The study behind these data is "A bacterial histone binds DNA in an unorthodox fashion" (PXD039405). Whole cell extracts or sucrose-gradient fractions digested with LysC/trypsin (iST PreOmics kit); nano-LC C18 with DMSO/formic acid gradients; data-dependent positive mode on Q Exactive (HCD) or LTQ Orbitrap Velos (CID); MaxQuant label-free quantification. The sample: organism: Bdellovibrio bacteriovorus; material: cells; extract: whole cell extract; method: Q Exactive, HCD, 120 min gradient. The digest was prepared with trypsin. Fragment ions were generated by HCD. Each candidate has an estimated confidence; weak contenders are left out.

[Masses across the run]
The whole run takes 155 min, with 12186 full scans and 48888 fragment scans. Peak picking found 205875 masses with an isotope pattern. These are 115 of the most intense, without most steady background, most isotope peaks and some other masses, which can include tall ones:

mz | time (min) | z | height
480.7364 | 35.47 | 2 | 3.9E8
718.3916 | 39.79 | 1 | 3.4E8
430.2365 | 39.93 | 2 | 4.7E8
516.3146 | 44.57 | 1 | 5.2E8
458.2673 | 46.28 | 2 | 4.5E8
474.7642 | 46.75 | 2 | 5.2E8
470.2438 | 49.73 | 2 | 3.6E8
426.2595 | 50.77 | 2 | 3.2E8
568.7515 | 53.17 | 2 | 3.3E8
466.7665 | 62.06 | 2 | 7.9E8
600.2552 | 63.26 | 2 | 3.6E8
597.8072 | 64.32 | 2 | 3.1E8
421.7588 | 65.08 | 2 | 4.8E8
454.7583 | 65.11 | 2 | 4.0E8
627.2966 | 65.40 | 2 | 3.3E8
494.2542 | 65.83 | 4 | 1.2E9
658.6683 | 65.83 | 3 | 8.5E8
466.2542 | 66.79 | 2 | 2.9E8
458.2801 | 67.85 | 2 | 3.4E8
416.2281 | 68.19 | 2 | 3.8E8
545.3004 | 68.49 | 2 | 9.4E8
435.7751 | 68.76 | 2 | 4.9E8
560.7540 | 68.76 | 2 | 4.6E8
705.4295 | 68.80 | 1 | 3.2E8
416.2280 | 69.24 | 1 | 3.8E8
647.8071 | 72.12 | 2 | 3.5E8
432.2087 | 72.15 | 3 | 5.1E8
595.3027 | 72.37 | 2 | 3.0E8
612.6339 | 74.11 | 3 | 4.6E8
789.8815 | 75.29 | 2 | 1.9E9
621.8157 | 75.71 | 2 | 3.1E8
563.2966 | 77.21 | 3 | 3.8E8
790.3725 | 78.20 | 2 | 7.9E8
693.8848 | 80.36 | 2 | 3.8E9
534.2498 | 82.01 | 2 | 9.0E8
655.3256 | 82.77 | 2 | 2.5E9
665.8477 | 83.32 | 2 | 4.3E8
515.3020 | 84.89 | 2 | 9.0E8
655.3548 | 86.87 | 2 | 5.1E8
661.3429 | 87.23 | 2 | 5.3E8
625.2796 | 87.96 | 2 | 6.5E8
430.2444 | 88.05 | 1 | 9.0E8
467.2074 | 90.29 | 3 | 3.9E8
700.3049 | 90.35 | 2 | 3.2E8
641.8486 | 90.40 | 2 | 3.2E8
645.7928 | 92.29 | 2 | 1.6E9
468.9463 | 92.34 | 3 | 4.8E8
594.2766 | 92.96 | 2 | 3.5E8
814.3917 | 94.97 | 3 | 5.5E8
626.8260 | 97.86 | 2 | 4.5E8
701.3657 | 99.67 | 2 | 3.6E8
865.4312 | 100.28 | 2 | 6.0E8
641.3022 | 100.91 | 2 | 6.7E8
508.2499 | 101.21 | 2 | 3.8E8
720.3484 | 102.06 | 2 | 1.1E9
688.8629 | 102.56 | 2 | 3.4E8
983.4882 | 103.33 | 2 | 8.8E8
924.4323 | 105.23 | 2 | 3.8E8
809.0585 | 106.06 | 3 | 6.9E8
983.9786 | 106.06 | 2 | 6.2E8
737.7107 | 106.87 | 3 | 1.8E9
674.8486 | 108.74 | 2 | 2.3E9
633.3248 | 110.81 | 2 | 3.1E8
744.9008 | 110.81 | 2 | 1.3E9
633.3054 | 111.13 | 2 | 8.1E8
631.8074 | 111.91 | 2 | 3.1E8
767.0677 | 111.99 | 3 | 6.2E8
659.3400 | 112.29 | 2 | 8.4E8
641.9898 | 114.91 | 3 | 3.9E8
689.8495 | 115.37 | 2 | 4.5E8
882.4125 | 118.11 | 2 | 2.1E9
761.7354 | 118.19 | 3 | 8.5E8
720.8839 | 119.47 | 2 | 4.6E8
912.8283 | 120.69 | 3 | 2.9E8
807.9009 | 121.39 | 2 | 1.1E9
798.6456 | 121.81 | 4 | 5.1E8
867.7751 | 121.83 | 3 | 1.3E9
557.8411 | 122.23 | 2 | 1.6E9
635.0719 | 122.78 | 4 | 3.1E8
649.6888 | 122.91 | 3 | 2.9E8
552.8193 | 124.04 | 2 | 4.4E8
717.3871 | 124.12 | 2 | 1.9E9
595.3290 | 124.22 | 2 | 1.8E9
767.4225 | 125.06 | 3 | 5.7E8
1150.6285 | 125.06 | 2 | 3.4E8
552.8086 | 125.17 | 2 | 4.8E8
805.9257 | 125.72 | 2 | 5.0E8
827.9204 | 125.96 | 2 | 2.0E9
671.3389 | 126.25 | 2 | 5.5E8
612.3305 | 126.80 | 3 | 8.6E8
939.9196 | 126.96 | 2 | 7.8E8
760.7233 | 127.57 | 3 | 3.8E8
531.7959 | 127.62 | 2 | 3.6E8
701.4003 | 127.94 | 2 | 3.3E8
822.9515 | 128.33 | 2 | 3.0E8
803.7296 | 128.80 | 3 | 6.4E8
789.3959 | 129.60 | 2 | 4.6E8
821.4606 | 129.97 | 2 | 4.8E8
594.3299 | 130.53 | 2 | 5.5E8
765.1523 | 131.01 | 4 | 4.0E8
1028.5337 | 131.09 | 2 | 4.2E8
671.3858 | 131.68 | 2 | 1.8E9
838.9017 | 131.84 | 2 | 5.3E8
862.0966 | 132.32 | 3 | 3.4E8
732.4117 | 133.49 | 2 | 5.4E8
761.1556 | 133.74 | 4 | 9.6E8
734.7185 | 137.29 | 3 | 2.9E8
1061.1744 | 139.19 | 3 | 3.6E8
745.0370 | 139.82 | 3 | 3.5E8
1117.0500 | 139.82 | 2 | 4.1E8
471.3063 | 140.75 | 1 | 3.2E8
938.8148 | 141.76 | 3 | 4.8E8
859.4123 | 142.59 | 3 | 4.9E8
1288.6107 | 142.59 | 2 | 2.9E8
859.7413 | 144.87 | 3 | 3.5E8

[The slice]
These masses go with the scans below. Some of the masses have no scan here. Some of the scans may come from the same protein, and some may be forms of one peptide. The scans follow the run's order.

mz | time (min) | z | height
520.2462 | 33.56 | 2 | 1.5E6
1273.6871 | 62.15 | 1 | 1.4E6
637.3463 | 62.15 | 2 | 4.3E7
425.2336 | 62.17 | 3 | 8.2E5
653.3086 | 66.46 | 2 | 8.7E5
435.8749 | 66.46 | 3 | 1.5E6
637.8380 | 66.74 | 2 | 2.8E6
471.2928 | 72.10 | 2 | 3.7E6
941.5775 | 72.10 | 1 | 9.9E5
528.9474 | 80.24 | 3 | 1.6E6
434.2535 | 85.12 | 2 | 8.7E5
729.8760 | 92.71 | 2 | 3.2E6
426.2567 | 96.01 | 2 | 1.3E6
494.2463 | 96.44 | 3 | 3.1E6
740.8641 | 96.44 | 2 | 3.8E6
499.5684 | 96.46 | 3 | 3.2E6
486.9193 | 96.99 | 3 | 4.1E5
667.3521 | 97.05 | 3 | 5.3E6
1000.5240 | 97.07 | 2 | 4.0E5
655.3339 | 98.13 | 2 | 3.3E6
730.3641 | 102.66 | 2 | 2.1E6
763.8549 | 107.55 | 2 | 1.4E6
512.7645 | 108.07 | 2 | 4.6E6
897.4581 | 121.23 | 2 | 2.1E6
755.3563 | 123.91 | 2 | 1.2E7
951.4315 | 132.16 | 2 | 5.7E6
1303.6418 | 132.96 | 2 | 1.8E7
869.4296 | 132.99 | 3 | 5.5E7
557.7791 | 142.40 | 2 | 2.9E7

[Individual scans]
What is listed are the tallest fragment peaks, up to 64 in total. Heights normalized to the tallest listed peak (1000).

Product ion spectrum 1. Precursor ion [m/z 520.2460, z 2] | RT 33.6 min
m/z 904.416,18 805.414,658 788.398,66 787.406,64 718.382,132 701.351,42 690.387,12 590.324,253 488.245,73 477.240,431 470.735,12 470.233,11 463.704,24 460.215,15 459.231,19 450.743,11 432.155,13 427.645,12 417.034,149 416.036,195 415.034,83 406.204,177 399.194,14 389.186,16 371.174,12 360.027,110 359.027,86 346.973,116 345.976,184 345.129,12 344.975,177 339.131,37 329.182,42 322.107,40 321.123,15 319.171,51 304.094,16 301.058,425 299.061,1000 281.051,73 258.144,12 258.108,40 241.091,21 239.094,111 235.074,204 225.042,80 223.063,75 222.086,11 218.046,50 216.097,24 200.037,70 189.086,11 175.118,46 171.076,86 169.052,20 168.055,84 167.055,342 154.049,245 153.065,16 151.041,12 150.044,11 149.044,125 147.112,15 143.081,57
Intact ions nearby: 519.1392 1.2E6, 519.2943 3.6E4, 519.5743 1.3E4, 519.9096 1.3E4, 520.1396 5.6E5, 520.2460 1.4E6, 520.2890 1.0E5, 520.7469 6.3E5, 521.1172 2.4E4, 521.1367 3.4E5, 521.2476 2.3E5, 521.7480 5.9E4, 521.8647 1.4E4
Ion assignments: b2-CH4SO = 171.08 | y1 = 175.12 | internal ASG = 216.10 | b2 = 235.07 | b3-CH4SO = 258.11 | b3-H2O = 304.09 | y3 = 319.17 | b3 = 322.11 | internal SQL = 329.18 | y4 = 406.20 | b4-H2O = 432.16 | y5-H2O = 459.23 | y5-NH3 = 460.22 | y5 = 477.24 | parent-CH4SO^2 = 488.25 | y6 = 590.32 | y7-NH3 = 701.35 | y7 = 718.38 | y8-H2O = 787.41 | y8 = 805.41
Candidate peptides:
1) SM(ox)SQLASGSR, 0.99
From: Flagellin (fliC2, Q6H8R6)

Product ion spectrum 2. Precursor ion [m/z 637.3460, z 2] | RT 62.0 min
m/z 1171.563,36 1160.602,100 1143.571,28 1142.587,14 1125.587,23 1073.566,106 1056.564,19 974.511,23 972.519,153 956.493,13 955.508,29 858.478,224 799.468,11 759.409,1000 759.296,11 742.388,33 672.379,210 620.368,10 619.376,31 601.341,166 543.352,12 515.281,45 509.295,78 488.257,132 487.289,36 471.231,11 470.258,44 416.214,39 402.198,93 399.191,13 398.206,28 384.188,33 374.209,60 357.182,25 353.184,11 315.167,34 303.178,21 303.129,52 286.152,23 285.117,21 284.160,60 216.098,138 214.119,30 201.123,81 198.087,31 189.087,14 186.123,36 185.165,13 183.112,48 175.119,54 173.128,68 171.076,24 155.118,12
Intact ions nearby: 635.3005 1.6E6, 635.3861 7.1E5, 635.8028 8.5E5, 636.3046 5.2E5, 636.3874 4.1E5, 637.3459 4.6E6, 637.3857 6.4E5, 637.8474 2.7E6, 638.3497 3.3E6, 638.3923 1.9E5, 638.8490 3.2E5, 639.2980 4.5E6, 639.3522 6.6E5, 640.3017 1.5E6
Ion assignments: internal ST-H2O = 171.08 | a2 = 173.13 | y1 = 175.12 | b2-H2O = 183.11 | internal NV-CO = 186.12 | internal ST = 189.09 | internal TN-H2O = 198.09 | b2 = 201.12 | internal NV = 214.12 | internal TN = 216.10 | b3-H2O = 284.16 | internal STN-H2O = 285.12 | y2-NH3 = 286.15 | internal STN = 303.13 | y2 = 303.18 | internal TNV = 315.17 | b4-H2O = 398.21 | b4-NH3 = 399.19 | internal STNV = 402.20 | b4 = 416.21 | y4-NH3 = 471.23 | a5 = 487.29 | y4 = 488.26 | b5 = 515.28 | y5 = 601.34 | y6 = 672.38 | y7-NH3 = 742.39 | y7 = 759.41 | y8 = 858.48 | y9 = 972.52 | y10 = 1073.57 | y11-H2O = 1142.59 | y11-NH3 = 1143.57 | y11 = 1160.60
Candidate peptides:
1) ISTNVSAINAQR, 0.99
From: Flagellin (fliC2, Q6H8R6)

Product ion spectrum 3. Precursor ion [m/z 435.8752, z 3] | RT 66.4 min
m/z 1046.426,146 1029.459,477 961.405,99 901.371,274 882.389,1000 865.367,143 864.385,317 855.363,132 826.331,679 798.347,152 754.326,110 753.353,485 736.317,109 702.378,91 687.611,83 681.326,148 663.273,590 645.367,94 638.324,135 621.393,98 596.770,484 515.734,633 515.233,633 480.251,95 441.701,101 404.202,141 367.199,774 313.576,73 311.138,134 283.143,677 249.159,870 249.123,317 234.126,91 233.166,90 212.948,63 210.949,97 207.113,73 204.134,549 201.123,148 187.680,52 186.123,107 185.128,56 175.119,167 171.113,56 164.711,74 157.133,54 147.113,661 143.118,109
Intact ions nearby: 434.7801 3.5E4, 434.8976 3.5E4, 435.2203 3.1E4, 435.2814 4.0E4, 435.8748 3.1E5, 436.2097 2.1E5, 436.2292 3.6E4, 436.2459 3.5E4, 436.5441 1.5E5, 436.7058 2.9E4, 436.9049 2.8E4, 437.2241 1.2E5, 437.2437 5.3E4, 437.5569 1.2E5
Ion assignments: y1 = 147.11 | y2-H2O = 186.12 | y2 = 204.13 | a2 = 249.16 | internal YF-CO = 283.14 | internal YF = 311.14 | y3 = 367.20 | y7^2 = 441.70 | y8^2 = 515.23 | y8^2+i = 515.73 | y9^2 = 596.77 | y5 = 638.32 | y6-NH3 = 736.32 | y6 = 753.35 | y7-H2O = 864.39 | y7-NH3 = 865.37 | y7 = 882.39 | y8 = 1029.46
Candidate peptides:
1) IYFEDRDYGK, 0.99
From: DUF4398 domain-containing protein (Bd0634, Q6MQ50)

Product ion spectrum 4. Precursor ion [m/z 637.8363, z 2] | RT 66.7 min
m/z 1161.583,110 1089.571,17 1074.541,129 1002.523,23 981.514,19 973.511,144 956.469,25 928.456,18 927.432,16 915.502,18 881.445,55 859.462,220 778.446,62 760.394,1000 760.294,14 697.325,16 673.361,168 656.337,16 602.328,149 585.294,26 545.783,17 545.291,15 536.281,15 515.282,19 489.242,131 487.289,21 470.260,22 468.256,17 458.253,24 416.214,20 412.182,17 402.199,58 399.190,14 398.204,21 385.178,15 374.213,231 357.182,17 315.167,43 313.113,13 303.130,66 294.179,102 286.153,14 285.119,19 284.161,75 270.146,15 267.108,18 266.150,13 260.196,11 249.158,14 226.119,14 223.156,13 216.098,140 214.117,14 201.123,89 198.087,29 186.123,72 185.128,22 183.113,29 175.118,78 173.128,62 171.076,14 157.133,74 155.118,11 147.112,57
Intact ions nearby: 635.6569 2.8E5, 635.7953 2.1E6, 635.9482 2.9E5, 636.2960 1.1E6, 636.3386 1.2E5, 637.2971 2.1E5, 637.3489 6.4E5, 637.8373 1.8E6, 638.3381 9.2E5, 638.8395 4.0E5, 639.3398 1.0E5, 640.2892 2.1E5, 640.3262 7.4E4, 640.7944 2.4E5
Relative to scan 2, the neutral mass is about 0.98 Da heavier. The peaks in common include scan 2's b2, b4, b5 and y1. Shifted by that mass: that scan's y4 to 489.24, y5 to 602.33, y7 to 760.39, y8 to 859.46, y9 to 973.51.
Ion assignments: internal AI-CO = 157.13 | a2 = 173.13 | y1 = 175.12 | b2-H2O = 183.11 | internal AI = 185.13 | internal NV-CO = 186.12 | internal TN-H2O = 198.09 | b2 = 201.12 | internal NV = 214.12 | internal TN = 216.10 | b3-H2O = 284.16 | internal STN-H2O = 285.12 | y2-NH3 = 286.15 | internal STN = 303.13 | internal TNV = 315.17 | y3 = 374.21 | b4-H2O = 398.20 | b4-NH3 = 399.19 | internal STNV = 402.20 | b4 = 416.21 | a5 = 487.29 | y4 = 489.24 | b5 = 515.28 | y5 = 602.33 | y7 = 760.39 | y8 = 859.46 | y9 = 973.51 | y11 = 1161.58
Candidate peptides:
1) ISTNVSAIN(deam)AQR, 0.99
From: Flagellin (fliC2, Q6H8R6)

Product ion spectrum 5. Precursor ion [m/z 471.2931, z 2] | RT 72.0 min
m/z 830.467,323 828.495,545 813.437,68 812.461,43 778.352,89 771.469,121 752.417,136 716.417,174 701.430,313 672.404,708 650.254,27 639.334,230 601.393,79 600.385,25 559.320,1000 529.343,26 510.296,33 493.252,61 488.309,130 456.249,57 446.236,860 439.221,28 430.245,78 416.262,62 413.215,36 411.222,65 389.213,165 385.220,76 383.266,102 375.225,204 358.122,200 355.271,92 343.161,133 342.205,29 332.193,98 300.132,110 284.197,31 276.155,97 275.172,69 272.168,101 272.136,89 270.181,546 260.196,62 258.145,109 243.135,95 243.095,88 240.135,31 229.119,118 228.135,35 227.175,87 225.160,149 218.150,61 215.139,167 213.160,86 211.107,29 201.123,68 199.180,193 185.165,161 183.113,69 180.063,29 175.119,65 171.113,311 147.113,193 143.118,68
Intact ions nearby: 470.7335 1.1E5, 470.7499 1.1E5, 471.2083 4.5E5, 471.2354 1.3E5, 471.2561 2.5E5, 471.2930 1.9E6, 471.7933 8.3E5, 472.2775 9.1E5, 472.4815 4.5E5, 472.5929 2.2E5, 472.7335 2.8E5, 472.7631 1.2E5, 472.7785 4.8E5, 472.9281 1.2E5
Ion assignments: a2 = 143.12 | y1 = 147.11 | b2 = 171.11 | internal VI-CO = 185.17 | internal IL-CO = 199.18 | y2-NH3 = 201.12 | internal VI = 213.16 | y2 = 218.15 | internal IL = 227.18 | internal LGG = 228.14 | y3-NH3 = 258.15 | b3 = 270.18 | y3 = 275.17 | internal ILG = 284.20 | y4 = 332.19 | a4 = 355.27 | b4 = 383.27 | y5 = 389.21 | y6 = 446.24 | y7 = 559.32 | y8 = 672.40 | y9 = 771.47 | y10 = 828.50
Candidate peptides:
1) IGVILGGGGAK, 0.99
From: Alpha-beta hydrolase superfamily protein (Bd0201, Q6MR93)

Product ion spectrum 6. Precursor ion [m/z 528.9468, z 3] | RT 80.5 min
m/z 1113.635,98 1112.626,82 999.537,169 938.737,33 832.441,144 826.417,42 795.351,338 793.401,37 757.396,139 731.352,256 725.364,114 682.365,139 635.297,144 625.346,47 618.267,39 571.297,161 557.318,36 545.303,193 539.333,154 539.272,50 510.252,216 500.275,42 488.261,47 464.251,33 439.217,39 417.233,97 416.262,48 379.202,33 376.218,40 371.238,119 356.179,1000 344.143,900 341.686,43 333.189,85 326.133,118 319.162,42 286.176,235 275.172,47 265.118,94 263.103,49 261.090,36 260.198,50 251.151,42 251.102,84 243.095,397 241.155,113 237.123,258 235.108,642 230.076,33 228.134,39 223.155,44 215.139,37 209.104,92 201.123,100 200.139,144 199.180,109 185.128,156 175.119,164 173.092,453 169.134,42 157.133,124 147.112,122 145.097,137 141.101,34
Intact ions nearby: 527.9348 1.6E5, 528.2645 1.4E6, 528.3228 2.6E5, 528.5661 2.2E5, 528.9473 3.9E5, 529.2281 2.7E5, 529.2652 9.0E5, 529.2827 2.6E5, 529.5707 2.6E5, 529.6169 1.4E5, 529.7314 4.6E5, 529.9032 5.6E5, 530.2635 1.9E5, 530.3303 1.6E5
Ion assignments: y1 = 175.12 | a2 = 237.12 | b2 = 265.12 | y5^2 = 341.69 | y3 = 416.26 | y10^3 = 417.23 | y8^2 = 500.28 | y4 = 545.30 | y10^2 = 625.35 | y5 = 682.37 | y8 = 999.54 | y9 = 1112.63 | y9+i = 1113.64
Candidate peptides:
1) TYAHIGFLHELQR, 0.90
From: Alpha-beta hydrolase superfamily protein (Bd0201, Q6MR93)
Probably mixed in: DNTWYTGAK, charge 2, m/z 528.24; its peaks: y1 = 147.11 | b2 = 230.08 | y3 = 275.17 | y4 = 376.22 | y6 = 725.36 | y7 = 826.42

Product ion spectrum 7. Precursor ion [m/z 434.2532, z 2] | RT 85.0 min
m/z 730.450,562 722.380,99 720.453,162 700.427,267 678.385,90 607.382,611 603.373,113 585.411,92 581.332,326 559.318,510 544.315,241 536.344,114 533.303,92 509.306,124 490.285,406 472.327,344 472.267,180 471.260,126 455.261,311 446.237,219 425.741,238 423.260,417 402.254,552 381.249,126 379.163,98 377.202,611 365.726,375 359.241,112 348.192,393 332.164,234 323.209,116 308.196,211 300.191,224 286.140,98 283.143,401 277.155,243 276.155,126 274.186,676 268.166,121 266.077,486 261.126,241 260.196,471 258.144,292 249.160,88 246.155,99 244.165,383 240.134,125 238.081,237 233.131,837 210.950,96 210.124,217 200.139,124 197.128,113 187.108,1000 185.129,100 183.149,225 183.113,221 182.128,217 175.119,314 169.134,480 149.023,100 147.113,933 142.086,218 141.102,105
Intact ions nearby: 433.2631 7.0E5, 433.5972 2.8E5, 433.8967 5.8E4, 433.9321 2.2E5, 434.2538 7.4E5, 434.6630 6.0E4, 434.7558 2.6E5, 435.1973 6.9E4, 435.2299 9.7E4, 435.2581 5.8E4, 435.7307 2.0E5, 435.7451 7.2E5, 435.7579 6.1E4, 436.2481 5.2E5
Ion assignments: y1 = 147.11 | b2-CH4SO = 197.13 | a2 = 233.13 | y2 = 260.20 | b2 = 261.13 | b3-CH4SO = 268.17 | b3 = 332.16 | internal AIY = 348.19 | b4-CH4SO = 381.25 | parent-CH4SO^2 = 402.25 | y3 = 423.26 | parent-NH3^2 = 425.74 | y4 = 536.34 | b5-CH4SO = 544.32 | y5 = 607.38
Candidate peptides:
1) M(ox)LAIYLK, 0.90

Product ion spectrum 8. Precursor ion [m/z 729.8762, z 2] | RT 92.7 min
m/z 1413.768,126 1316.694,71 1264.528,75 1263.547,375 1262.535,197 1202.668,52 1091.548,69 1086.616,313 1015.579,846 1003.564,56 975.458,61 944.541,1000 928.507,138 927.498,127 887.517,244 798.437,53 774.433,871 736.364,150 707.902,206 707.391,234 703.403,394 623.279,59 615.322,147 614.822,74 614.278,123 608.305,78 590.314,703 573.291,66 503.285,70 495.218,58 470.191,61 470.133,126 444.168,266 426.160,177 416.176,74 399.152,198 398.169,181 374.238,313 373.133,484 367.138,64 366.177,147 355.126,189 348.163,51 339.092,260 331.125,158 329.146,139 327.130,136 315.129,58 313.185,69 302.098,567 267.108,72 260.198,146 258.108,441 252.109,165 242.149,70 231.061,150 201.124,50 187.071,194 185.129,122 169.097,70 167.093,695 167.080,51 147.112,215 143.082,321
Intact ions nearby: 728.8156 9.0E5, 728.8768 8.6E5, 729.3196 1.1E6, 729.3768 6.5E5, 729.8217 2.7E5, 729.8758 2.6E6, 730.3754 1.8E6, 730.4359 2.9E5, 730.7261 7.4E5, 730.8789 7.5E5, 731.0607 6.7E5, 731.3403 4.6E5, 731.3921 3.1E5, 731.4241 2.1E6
Ion assignments: b2 = 143.08 | y1 = 147.11 | internal LA = 185.13 | internal AD = 187.07 | internal IS = 201.12 | internal DD = 231.06 | internal AGL = 242.15 | b3 = 258.11 | y2 = 260.20 | internal ADD = 302.10 | internal AAGL = 313.19 | internal DAAG = 315.13 | internal SEN = 331.13 | b4-H2O = 355.13 | b4 = 373.13 | y3 = 374.24 | a5 = 416.18 | b5-H2O = 426.16 | b5 = 444.17 | y4 = 503.29 | y5-NH3 = 573.29 | y5 = 590.31 | y6 = 703.40 | y7 = 774.43 | y8 = 887.52 | y9-NH3 = 927.50 | y9-NH3+i = 928.51 | y9 = 944.54 | y10 = 1015.58 | y11 = 1086.62
Candidate peptides:
1) AADDAAGLAISENLK, 0.99
From: Flagellin (fliC2, Q6H8R6)

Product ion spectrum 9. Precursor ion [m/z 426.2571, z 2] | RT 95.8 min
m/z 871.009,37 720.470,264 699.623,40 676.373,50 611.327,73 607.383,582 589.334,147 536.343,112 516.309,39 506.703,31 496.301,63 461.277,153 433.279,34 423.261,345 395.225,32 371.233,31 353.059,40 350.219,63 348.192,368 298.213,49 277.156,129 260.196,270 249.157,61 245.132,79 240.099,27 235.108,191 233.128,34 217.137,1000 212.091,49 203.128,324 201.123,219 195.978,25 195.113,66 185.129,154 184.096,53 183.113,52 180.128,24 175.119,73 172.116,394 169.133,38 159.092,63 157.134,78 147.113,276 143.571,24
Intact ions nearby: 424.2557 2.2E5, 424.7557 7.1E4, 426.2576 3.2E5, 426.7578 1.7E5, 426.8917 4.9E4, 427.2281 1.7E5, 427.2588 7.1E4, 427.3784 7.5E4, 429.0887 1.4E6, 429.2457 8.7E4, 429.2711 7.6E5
Against scan 7, the neutral mass is about 15.99 Da lighter. Recurring here: scan 7's y1, y2, y3, y4 and y5. Shifted by that mass: scan 7's b2 to 245.13.
Ion assignments: y1 = 147.11 | internal LA-CO = 157.13 | internal LA = 185.13 | a2 = 217.14 | b2 = 245.13 | y2 = 260.20 | internal IY = 277.16 | internal LAI = 298.21 | internal AIY = 348.19 | y3 = 423.26 | internal LAIY = 461.28 | y4 = 536.34 | y5 = 607.38 | y6 = 720.47
Candidate peptides:
1) MLAIYLK, 0.90

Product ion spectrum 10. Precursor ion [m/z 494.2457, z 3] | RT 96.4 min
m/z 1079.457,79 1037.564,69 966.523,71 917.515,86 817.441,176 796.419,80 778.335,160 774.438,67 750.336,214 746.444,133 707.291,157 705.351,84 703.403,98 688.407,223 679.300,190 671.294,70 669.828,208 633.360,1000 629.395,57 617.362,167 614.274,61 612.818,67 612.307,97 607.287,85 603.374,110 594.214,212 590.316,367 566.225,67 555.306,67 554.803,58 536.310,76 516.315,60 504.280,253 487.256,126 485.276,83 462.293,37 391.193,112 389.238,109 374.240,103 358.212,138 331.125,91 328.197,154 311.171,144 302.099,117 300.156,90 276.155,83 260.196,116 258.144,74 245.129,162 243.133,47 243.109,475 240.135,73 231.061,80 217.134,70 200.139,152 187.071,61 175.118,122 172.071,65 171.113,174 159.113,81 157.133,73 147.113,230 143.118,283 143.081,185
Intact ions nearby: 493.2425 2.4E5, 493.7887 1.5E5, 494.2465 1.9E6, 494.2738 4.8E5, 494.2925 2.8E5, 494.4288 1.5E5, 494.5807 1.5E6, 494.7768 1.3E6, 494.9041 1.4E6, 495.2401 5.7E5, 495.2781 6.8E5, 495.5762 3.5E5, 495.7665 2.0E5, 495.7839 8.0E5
Ion assignments: no assignments
Candidate peptides: unassigned

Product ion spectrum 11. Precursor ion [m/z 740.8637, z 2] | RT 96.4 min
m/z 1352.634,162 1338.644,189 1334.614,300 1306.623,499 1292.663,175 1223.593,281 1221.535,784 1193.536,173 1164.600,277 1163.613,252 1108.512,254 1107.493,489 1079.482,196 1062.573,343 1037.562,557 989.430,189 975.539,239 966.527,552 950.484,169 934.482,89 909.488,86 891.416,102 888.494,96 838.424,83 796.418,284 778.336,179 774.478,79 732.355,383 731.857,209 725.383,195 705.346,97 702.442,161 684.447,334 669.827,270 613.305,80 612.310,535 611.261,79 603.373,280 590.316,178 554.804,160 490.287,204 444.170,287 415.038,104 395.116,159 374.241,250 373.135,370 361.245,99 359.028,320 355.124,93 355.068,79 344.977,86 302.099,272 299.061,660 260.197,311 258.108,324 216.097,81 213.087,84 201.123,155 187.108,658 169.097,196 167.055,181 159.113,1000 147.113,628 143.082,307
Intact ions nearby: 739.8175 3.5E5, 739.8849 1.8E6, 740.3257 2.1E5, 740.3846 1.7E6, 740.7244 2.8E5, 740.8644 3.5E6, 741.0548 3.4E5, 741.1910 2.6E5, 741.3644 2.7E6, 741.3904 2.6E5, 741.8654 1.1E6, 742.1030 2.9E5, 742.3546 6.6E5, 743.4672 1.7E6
Ion assignments: no assignments
Candidate peptides: unknown

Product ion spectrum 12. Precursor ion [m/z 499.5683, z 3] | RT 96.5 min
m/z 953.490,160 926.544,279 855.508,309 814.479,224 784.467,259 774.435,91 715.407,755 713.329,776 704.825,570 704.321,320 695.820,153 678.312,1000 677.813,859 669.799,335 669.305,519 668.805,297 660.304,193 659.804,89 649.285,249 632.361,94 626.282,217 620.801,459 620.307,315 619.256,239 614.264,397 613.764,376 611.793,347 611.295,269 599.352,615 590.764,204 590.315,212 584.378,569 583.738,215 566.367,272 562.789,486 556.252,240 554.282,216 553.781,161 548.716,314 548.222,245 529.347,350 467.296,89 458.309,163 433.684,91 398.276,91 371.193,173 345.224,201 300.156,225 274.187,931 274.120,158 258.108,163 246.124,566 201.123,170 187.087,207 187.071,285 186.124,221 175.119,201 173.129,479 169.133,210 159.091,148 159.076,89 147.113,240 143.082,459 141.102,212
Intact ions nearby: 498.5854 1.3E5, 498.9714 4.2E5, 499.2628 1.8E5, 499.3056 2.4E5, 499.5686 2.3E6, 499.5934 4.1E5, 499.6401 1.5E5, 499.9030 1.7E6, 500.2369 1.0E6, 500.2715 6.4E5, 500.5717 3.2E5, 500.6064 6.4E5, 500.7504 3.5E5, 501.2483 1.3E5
Ion assignments: no assignments
Candidate peptides: not identified

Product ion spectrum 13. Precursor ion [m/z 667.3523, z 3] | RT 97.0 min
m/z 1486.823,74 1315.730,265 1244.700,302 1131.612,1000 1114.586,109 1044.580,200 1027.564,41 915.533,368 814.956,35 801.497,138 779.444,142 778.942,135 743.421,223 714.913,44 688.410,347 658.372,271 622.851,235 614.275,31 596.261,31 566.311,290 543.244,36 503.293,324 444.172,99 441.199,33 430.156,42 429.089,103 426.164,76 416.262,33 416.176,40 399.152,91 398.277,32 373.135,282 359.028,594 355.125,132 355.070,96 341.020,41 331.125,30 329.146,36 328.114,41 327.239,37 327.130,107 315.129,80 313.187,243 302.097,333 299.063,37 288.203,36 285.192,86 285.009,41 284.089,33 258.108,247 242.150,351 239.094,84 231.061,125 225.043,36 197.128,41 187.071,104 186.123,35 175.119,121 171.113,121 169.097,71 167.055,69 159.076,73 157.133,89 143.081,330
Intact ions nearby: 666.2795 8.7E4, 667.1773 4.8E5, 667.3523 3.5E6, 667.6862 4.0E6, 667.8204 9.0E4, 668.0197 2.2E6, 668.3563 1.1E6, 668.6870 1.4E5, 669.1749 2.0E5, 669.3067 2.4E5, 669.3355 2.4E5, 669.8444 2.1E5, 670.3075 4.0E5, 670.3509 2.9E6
Relative to scan 8, the neutral mass is about 541.30 Da heavier. The peaks in common include scan 8's b2, b3, b4 and b5. Shifted by that mass: that scan's y1 to 688.41 (y5 here), y2 to 801.50 (y6 here), y3 to 915.53 (y7 here), y4 to 1044.58 (y8 here), y5 to 1131.61 (y9 here).
Ion assignments: b2 = 143.08 | internal AD-CO = 159.08 | internal GL = 171.11 | y1 = 175.12 | internal AD = 187.07 | internal DD = 231.06 | internal QI = 242.15 | b3 = 258.11 | y2 = 288.20 | internal ADD = 302.10 | internal AAGL = 313.19 | internal DAAG = 315.13 | internal SEN = 331.13 | b4-H2O = 355.13 | b4 = 373.14 | a5 = 416.18 | y3 = 416.26 | b5-H2O = 426.16 | b5 = 444.17 | y4 = 503.29 | y9^2 = 566.31 | y10^2 = 622.85 | y11^2 = 658.37 | y5 = 688.41 | y12^2 = 714.91 | y13^2 = 743.42 | y14^2 = 778.94 | y14^2+i = 779.44 | y6 = 801.50 | y7 = 915.53 | y8 = 1044.58 | y9-NH3 = 1114.59 | y9 = 1131.61 | y10 = 1244.70 | y11 = 1315.73
Candidate peptides:
1) AADDAAGLAISENLK(cam)SQIR, 0.90
From: Flagellin (fliC2, Q6H8R6)

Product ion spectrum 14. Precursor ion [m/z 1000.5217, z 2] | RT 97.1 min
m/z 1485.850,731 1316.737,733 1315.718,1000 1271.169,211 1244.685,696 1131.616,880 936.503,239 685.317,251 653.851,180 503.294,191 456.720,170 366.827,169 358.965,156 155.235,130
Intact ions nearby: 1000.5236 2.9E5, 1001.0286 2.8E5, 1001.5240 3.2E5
Ion assignments: y4 = 503.29 | b8 = 685.32 | y9 = 1131.62 | y10 = 1244.69 | y11 = 1315.72 | y13 = 1485.85
Candidate peptides:
1) AADDAAGLAISENLK(cam)SQIR, 0.40
2) none of these, 0.60
From: Flagellin (fliC2, Q6H8R6), if the peptide is right

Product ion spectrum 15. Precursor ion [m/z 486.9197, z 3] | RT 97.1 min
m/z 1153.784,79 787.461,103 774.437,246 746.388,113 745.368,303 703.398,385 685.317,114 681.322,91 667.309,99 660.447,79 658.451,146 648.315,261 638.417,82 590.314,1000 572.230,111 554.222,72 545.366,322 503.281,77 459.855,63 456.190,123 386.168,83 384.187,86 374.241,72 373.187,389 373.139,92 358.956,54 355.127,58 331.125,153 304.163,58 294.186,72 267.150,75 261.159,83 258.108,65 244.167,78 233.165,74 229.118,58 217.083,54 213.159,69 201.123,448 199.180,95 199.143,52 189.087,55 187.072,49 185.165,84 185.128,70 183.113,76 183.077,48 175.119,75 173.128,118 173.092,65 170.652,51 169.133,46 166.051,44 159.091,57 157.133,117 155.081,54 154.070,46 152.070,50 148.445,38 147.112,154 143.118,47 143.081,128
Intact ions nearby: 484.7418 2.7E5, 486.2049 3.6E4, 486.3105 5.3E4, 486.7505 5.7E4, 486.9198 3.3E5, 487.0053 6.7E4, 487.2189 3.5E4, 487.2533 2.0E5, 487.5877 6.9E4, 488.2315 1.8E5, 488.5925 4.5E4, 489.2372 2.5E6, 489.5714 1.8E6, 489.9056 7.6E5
The same neutral mass as scan 8, at another charge, but 4 min later. Shared peaks include that scan's b3, b4, y1, y3, y4, y5, y6 and y7.
Ion assignments: b2 = 143.08 | y1 = 147.11 | b3 = 258.11 | internal SEN = 331.13 | b4-H2O = 355.13 | b4 = 373.14 | y3 = 374.24 | y4 = 503.28 | b7-H2O = 554.22 | b7 = 572.23 | y5 = 590.31 | b8-H2O = 667.31 | b8 = 685.32 | y6 = 703.40 | y7 = 774.44
Candidate peptides:
1) AADDAAGLAISENLK, 0.99
From: Flagellin (fliC2, Q6H8R6)

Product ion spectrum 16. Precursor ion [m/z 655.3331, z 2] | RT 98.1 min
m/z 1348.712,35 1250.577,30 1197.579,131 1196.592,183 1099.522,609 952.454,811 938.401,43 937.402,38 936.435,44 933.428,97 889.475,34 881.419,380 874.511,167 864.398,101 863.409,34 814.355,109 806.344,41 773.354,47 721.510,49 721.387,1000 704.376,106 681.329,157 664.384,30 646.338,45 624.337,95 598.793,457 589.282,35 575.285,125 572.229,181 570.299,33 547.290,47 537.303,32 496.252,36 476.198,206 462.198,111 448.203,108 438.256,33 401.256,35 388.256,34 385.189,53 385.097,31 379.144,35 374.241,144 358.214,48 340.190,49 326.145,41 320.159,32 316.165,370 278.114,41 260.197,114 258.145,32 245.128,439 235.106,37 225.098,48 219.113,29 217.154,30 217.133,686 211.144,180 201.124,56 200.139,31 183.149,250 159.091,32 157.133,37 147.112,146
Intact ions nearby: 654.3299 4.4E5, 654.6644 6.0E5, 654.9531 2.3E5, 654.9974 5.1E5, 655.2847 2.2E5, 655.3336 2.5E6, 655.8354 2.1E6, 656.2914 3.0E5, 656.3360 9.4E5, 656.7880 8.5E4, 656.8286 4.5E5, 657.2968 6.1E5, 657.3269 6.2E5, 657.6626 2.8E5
Ion assignments: y1 = 147.11 | a2 = 183.15 | b2 = 211.14 | internal PF-CO = 217.13 | internal FA = 219.11 | internal PF = 245.13 | y2 = 260.20 | internal YN = 278.11 | internal PFA = 316.17 | b3 = 358.21 | y3 = 374.24 | internal FAC(cam) = 379.14 | internal PSYN = 462.20 | internal PFAC(cam) = 476.20 | y4 = 537.30 | internal PSYNL = 575.29 | b5 = 589.28 | y10^2 = 598.79 | y5 = 624.34 | parent-H2O^2 = 646.34 | y6 = 721.39 | b7 = 773.35 | y7-H2O = 863.41 | y7-NH3 = 864.40 | y7 = 881.42 | b8 = 936.44 | y8 = 952.45 | y9 = 1099.52 | y10 = 1196.59
Candidate peptides:
1) IPFAC(cam)PSYNLK, 0.99
From: Alpha-beta hydrolase superfamily protein (Bd0201, Q6MR93)

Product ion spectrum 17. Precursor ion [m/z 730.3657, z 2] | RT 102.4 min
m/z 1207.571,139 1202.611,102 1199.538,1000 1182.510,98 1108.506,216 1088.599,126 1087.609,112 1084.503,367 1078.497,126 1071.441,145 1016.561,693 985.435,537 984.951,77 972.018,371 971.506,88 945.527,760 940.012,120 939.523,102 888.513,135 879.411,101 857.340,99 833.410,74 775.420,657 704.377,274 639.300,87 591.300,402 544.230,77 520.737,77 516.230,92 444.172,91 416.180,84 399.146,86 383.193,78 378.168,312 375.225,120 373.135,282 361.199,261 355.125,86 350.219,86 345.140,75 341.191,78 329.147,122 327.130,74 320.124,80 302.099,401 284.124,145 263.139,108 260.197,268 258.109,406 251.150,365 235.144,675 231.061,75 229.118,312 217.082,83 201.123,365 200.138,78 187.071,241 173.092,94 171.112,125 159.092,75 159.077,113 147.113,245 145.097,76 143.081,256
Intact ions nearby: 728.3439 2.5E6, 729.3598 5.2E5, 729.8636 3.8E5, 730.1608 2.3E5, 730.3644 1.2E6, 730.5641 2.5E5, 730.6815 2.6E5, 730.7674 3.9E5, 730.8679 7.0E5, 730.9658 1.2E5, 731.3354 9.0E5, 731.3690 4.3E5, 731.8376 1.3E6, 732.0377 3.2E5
Relative to scan 8, the neutral mass is about 0.98 Da heavier. Shared peaks include that scan's b2, b3, b4, b5, y1 and y2. Shifted by that mass: that scan's y3 to 375.23, y5 to 591.30, y6 to 704.38, y7 to 775.42, y8 to 888.51.
Ion assignments: b2 = 143.08 | y1 = 147.11 | b3 = 258.11 | y2 = 260.20 | internal ADD = 302.10 | a4 = 345.14 | b4-H2O = 355.13 | b4 = 373.14 | y3 = 375.23 | a5 = 416.18 | b5 = 444.17 | y5 = 591.30 | y6 = 704.38 | y7 = 775.42 | y8 = 888.51 | y9 = 945.53 | y10 = 1016.56 | y11 = 1087.61 | y12 = 1202.61
Candidate peptides:
1) AADDAAGLAISEN(deam)LK, 0.99
From: Flagellin (fliC2, Q6H8R6)

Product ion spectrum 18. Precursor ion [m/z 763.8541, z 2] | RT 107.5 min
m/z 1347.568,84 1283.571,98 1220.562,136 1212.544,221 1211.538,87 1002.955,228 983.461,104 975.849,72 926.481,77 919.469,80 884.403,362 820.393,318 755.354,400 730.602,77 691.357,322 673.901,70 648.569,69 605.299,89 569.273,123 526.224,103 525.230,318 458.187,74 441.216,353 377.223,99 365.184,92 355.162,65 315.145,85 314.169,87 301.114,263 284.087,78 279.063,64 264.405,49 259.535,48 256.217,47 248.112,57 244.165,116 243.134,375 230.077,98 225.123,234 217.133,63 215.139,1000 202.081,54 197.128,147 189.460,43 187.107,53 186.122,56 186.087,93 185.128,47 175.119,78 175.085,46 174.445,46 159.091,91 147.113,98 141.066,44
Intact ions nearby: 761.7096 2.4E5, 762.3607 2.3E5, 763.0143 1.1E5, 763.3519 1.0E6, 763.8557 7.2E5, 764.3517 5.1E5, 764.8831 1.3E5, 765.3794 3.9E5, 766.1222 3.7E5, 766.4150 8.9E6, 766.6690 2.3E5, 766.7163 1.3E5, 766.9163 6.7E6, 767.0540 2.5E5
Ion assignments: y1 = 147.11 | Imm-W = 159.09 | internal LA = 185.13 | internal AN = 186.09 | internal ND-CO = 202.08 | a2 = 215.14 | b2-H2O = 225.12 | internal ND = 230.08 | b2 = 243.13 | internal AND = 301.11 | b3 = 314.17 | internal WQ = 315.15 | y3 = 441.22 | internal NDVE = 458.19 | b5-H2O = 525.23 | y4 = 569.27 | y5-CH4SO = 691.36 | y5 = 755.35 | y6-CH4SO = 820.39 | y6 = 884.40 | y7-CH4SO = 919.47 | y7 = 983.46 | y9 = 1212.54 | y10 = 1283.57
Candidate peptides:
1) ELANDVEWQM(ox)FK picked at isotope +1, 0.99
From: Alpha-beta hydrolase superfamily protein (Bd0201, Q6MR93)

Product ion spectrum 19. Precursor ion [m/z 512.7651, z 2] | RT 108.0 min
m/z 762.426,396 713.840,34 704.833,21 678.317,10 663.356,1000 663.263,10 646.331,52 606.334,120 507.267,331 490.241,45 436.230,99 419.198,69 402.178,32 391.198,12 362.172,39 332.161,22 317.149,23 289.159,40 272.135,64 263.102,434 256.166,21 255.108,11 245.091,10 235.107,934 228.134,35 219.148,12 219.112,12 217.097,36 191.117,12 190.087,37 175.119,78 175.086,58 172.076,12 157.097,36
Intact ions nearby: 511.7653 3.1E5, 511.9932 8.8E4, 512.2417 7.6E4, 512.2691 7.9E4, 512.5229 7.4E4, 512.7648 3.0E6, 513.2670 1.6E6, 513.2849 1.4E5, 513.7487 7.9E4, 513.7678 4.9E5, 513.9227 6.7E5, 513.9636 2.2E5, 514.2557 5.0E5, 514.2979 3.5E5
Ion assignments: internal VG = 157.10 | y1 = 175.12 | internal AF-CO = 191.12 | internal AF = 219.11 | internal GVA = 228.13 | a2 = 235.11 | b2-H2O = 245.09 | internal VGV = 256.17 | b2 = 263.10 | y2-NH3 = 272.14 | y2 = 289.16 | b3 = 362.17 | y3 = 436.23 | y4-NH3 = 490.24 | y4 = 507.27 | y5 = 606.33 | y6-NH3 = 646.33 | y6 = 663.36 | y7 = 762.43
Candidate peptides:
1) DFVGVAFNR, 0.99
From: Alpha-beta hydrolase superfamily protein (Bd0201, Q6MR93)

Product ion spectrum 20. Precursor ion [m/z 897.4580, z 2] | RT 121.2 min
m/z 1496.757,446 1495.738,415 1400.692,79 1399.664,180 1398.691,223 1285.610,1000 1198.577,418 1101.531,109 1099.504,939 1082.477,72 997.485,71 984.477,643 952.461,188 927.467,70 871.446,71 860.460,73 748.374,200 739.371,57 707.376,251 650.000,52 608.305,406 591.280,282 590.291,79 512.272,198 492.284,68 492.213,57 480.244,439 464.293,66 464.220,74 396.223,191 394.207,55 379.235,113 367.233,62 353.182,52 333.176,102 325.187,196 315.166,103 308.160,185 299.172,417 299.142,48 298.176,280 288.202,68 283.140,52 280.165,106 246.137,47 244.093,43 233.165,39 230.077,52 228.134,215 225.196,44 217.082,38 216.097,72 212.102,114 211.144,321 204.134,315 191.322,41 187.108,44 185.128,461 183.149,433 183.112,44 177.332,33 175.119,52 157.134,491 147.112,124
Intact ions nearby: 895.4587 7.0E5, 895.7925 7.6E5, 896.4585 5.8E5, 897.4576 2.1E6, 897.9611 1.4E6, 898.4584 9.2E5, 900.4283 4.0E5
Ion assignments: y1 = 147.11 | a2 = 157.13 | internal PL-CO = 183.15 | b2 = 185.13 | y2-NH3 = 187.11 | y2 = 204.13 | internal PL = 211.14 | internal NP = 212.10 | internal LN = 228.13 | internal DGG = 230.08 | internal PLS-H2O = 280.17 | internal PLS = 298.18 | b3 = 299.17 | y3-H2O = 315.17 | internal LNP = 325.19 | y3 = 333.18 | b4 = 396.22 | y4 = 480.24 | b5-NH3 = 492.28 | internal PLSVD = 512.27 | y5-H2O = 590.29 | y5-NH3 = 591.28 | y5 = 608.31 | y6 = 707.38 | y14-H2O^2 = 739.37 | y14^2 = 748.37 | y8 = 927.47 | y9 = 984.48 | y10-NH3 = 1082.48 | y10 = 1099.50 | y11 = 1198.58 | y12 = 1285.61 | y13 = 1398.69 | y14 = 1495.74
Candidate peptides:
1) ALNPLSVDGGYVQFEGK, 0.99
From: Uncharacterized protein (Bd0481, Q6MQI5)

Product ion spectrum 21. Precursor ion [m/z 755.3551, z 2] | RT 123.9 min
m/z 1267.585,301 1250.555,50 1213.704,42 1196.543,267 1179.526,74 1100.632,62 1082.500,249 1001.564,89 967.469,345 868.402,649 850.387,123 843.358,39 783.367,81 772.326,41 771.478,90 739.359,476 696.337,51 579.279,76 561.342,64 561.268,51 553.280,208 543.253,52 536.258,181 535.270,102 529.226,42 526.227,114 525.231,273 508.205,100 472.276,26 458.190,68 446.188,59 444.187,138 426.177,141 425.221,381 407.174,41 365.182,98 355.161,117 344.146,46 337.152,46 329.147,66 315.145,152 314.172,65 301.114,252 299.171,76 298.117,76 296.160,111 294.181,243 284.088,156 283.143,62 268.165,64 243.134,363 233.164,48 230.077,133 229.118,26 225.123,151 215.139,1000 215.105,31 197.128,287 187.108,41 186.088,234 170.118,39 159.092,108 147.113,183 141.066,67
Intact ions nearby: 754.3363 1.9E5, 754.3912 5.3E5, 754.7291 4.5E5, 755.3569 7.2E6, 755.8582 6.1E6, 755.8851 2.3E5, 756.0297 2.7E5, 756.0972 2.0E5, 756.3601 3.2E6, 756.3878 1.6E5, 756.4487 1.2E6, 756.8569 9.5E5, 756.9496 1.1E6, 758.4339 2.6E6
Ion assignments: y1 = 147.11 | Imm-W = 159.09 | internal AN = 186.09 | a2 = 215.14 | b2-H2O = 225.12 | internal VE = 229.12 | internal ND = 230.08 | b2 = 243.13 | y2 = 294.18 | b3-H2O = 296.16 | internal LAN = 299.17 | internal AND = 301.11 | b3 = 314.17 | internal WQ = 315.15 | internal NDV = 329.15 | internal DVE = 344.15 | internal QMF = 407.17 | y3 = 425.22 | internal EWQ-H2O = 426.18 | internal EWQ = 444.19 | internal WQM = 446.19 | internal NDVE = 458.19 | b5-H2O = 525.23 | y4-H2O = 535.27 | y4-NH3 = 536.26 | internal VEWQ = 543.25 | y4 = 553.28 | y5 = 739.36 | y6-H2O = 850.39 | y6 = 868.40 | y7 = 967.47 | y8 = 1082.50 | y9 = 1196.54 | y10-NH3 = 1250.56 | y10 = 1267.59
Candidate peptides:
1) ELANDVEWQMFK, 0.99
From: Alpha-beta hydrolase superfamily protein (Bd0201, Q6MR93)

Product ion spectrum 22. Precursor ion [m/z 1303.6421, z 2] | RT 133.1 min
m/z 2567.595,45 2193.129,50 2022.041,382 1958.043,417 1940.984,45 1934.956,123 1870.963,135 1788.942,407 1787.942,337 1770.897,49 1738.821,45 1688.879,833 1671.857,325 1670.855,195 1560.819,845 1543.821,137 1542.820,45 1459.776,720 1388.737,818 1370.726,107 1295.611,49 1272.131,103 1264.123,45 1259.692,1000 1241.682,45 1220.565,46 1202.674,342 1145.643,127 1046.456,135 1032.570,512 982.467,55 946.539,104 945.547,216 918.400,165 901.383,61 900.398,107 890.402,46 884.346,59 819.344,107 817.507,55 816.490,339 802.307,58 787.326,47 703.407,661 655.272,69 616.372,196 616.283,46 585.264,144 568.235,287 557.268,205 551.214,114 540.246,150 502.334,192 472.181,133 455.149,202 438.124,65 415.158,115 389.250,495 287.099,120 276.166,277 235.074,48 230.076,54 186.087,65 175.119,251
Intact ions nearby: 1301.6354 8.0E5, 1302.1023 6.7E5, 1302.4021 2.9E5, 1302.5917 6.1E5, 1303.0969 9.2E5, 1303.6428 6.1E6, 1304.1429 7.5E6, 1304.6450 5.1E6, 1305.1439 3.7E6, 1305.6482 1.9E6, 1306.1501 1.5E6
Ion assignments: y1 = 175.12 | b2 = 186.09 | internal ND = 230.08 | internal SM(ox) = 235.07 | y2 = 276.17 | internal NDG = 287.10 | y3 = 389.25 | b4 = 415.16 | b5-NH3 = 455.15 | b5 = 472.18 | y4 = 502.33 | a6 = 557.27 | b6-NH3 = 568.24 | b6 = 585.26 | y5 = 616.37 | b7-NH3 = 655.27 | y6 = 703.41 | b8-NH3 = 802.31 | y7 = 816.49 | a9 = 890.40 | b9-H2O = 900.40 | b9-NH3 = 901.38 | b9 = 918.40 | y8 = 945.55 | y9 = 1032.57 | b10 = 1046.46 | y10 = 1145.64 | y11 = 1202.67 | y12-H2O = 1241.68 | y12 = 1259.69 | y13-H2O = 1370.73 | y13 = 1388.74 | y14 = 1459.78 | y15-H2O = 1542.82 | y15 = 1560.82 | y16-H2O = 1670.86 | y16-NH3 = 1671.86 | y16 = 1688.88 | y17-NH3 = 1770.90 | y17 = 1787.94 | y17+i = 1788.94 | y18 = 1934.96 | y19 = 2022.04
Candidate peptides:
1) NANDGISM(ox)VQTAEGGLSEISNILTR, 0.99
From: Flagellin (fliC2, Q6H8R6)

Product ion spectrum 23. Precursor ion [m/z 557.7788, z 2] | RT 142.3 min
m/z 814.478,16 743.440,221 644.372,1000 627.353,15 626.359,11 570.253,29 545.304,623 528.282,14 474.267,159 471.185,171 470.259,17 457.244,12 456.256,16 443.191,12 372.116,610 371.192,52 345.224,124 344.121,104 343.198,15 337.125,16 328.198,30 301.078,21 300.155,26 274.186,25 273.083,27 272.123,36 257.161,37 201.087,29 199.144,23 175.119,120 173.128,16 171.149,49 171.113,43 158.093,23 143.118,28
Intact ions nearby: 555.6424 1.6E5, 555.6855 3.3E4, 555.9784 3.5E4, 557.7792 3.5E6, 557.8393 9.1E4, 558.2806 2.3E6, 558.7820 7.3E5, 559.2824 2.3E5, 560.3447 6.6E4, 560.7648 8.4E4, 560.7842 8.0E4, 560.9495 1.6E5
Ion assignments: y1-NH3 = 158.09 | y1 = 175.12 | y4-H2O = 456.26 | y4-NH3 = 457.24 | y4 = 474.27
Candidate peptides:
1) RPEEETTPR, 0.40
2) none of these, 0.60
From: Phage portal protein (ECs_1107, Q7AFY6, Escherichia coli), if the peptide is right

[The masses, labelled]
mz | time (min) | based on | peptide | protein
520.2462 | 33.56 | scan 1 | SM(ox)SQLASGSR | fliC2
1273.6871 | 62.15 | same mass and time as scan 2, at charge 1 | ISTNVSAINAQR | fliC2
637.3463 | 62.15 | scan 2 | ISTNVSAINAQR | fliC2
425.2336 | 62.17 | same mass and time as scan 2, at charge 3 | ISTNVSAINAQR | fliC2
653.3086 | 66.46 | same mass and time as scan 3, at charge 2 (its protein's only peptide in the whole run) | IYFEDRDYGK | DUF4398 domain-containing protein (Q6MQ50) (rests on one peptide)
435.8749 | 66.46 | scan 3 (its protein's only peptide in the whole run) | IYFEDRDYGK | DUF4398 domain-containing protein (Q6MQ50) (rests on one peptide)
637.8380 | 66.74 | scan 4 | ISTNVSAIN(deam)AQR | fliC2
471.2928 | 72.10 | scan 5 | IGVILGGGGAK | Alpha-beta hydrolase superfamily protein (Q6MR93)
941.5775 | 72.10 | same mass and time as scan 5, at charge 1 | IGVILGGGGAK | Alpha-beta hydrolase superfamily protein (Q6MR93)
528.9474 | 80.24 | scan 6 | TYAHIGFLHELQR | Alpha-beta hydrolase superfamily protein (Q6MR93)
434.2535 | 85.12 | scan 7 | M(ox)LAIYLK | -
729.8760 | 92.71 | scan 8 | AADDAAGLAISENLK | fliC2
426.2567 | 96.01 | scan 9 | MLAIYLK | -
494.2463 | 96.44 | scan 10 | unassigned | -
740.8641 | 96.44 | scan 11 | unassigned | -
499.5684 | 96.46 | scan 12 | unassigned | -
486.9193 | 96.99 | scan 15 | AADDAAGLAISENLK | fliC2
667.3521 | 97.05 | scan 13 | AADDAAGLAISENLK(cam)SQIR | fliC2
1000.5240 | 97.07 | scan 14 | AADDAAGLAISENLK(cam)SQIR (only a guess) | fliC2, if the peptide is right
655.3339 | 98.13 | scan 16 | IPFAC(cam)PSYNLK | Alpha-beta hydrolase superfamily protein (Q6MR93)
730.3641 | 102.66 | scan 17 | AADDAAGLAISEN(deam)LK | fliC2
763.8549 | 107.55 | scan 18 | ELANDVEWQM(ox)FK picked at isotope +1 | Alpha-beta hydrolase superfamily protein (Q6MR93)
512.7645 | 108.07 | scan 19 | DFVGVAFNR | Alpha-beta hydrolase superfamily protein (Q6MR93)
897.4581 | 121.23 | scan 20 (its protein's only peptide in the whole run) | ALNPLSVDGGYVQFEGK | Uncharacterized protein (Q6MQI5) (rests on one peptide)
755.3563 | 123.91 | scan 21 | ELANDVEWQMFK | Alpha-beta hydrolase superfamily protein (Q6MR93)
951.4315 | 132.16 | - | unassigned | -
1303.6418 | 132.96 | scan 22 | NANDGISM(ox)VQTAEGGLSEISNILTR | fliC2
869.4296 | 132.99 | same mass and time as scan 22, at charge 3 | NANDGISM(ox)VQTAEGGLSEISNILTR | fliC2
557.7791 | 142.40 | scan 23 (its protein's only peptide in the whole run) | RPEEETTPR (only a guess) | Phage portal protein (Q7AFY6), if the peptide is right (rests on one peptide)

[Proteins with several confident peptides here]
- Scans 1, 2, 4, 8, 13, 15, 17 and 22: 5 peptides of Flagellin (fliC2, Q6H8R6). These scans cover residues 5-16, 28-37, 41-59 and 67-91 of its 277 residues. Scan 14 may belong here too.
- Scans 5, 6, 16, 18, 19 and 21: 5 peptides of Alpha-beta hydrolase superfamily protein (Bd0201, Q6MR93). These scans cover residues 70-93, 118-129, 155-163 and 171-181 of its 319 residues.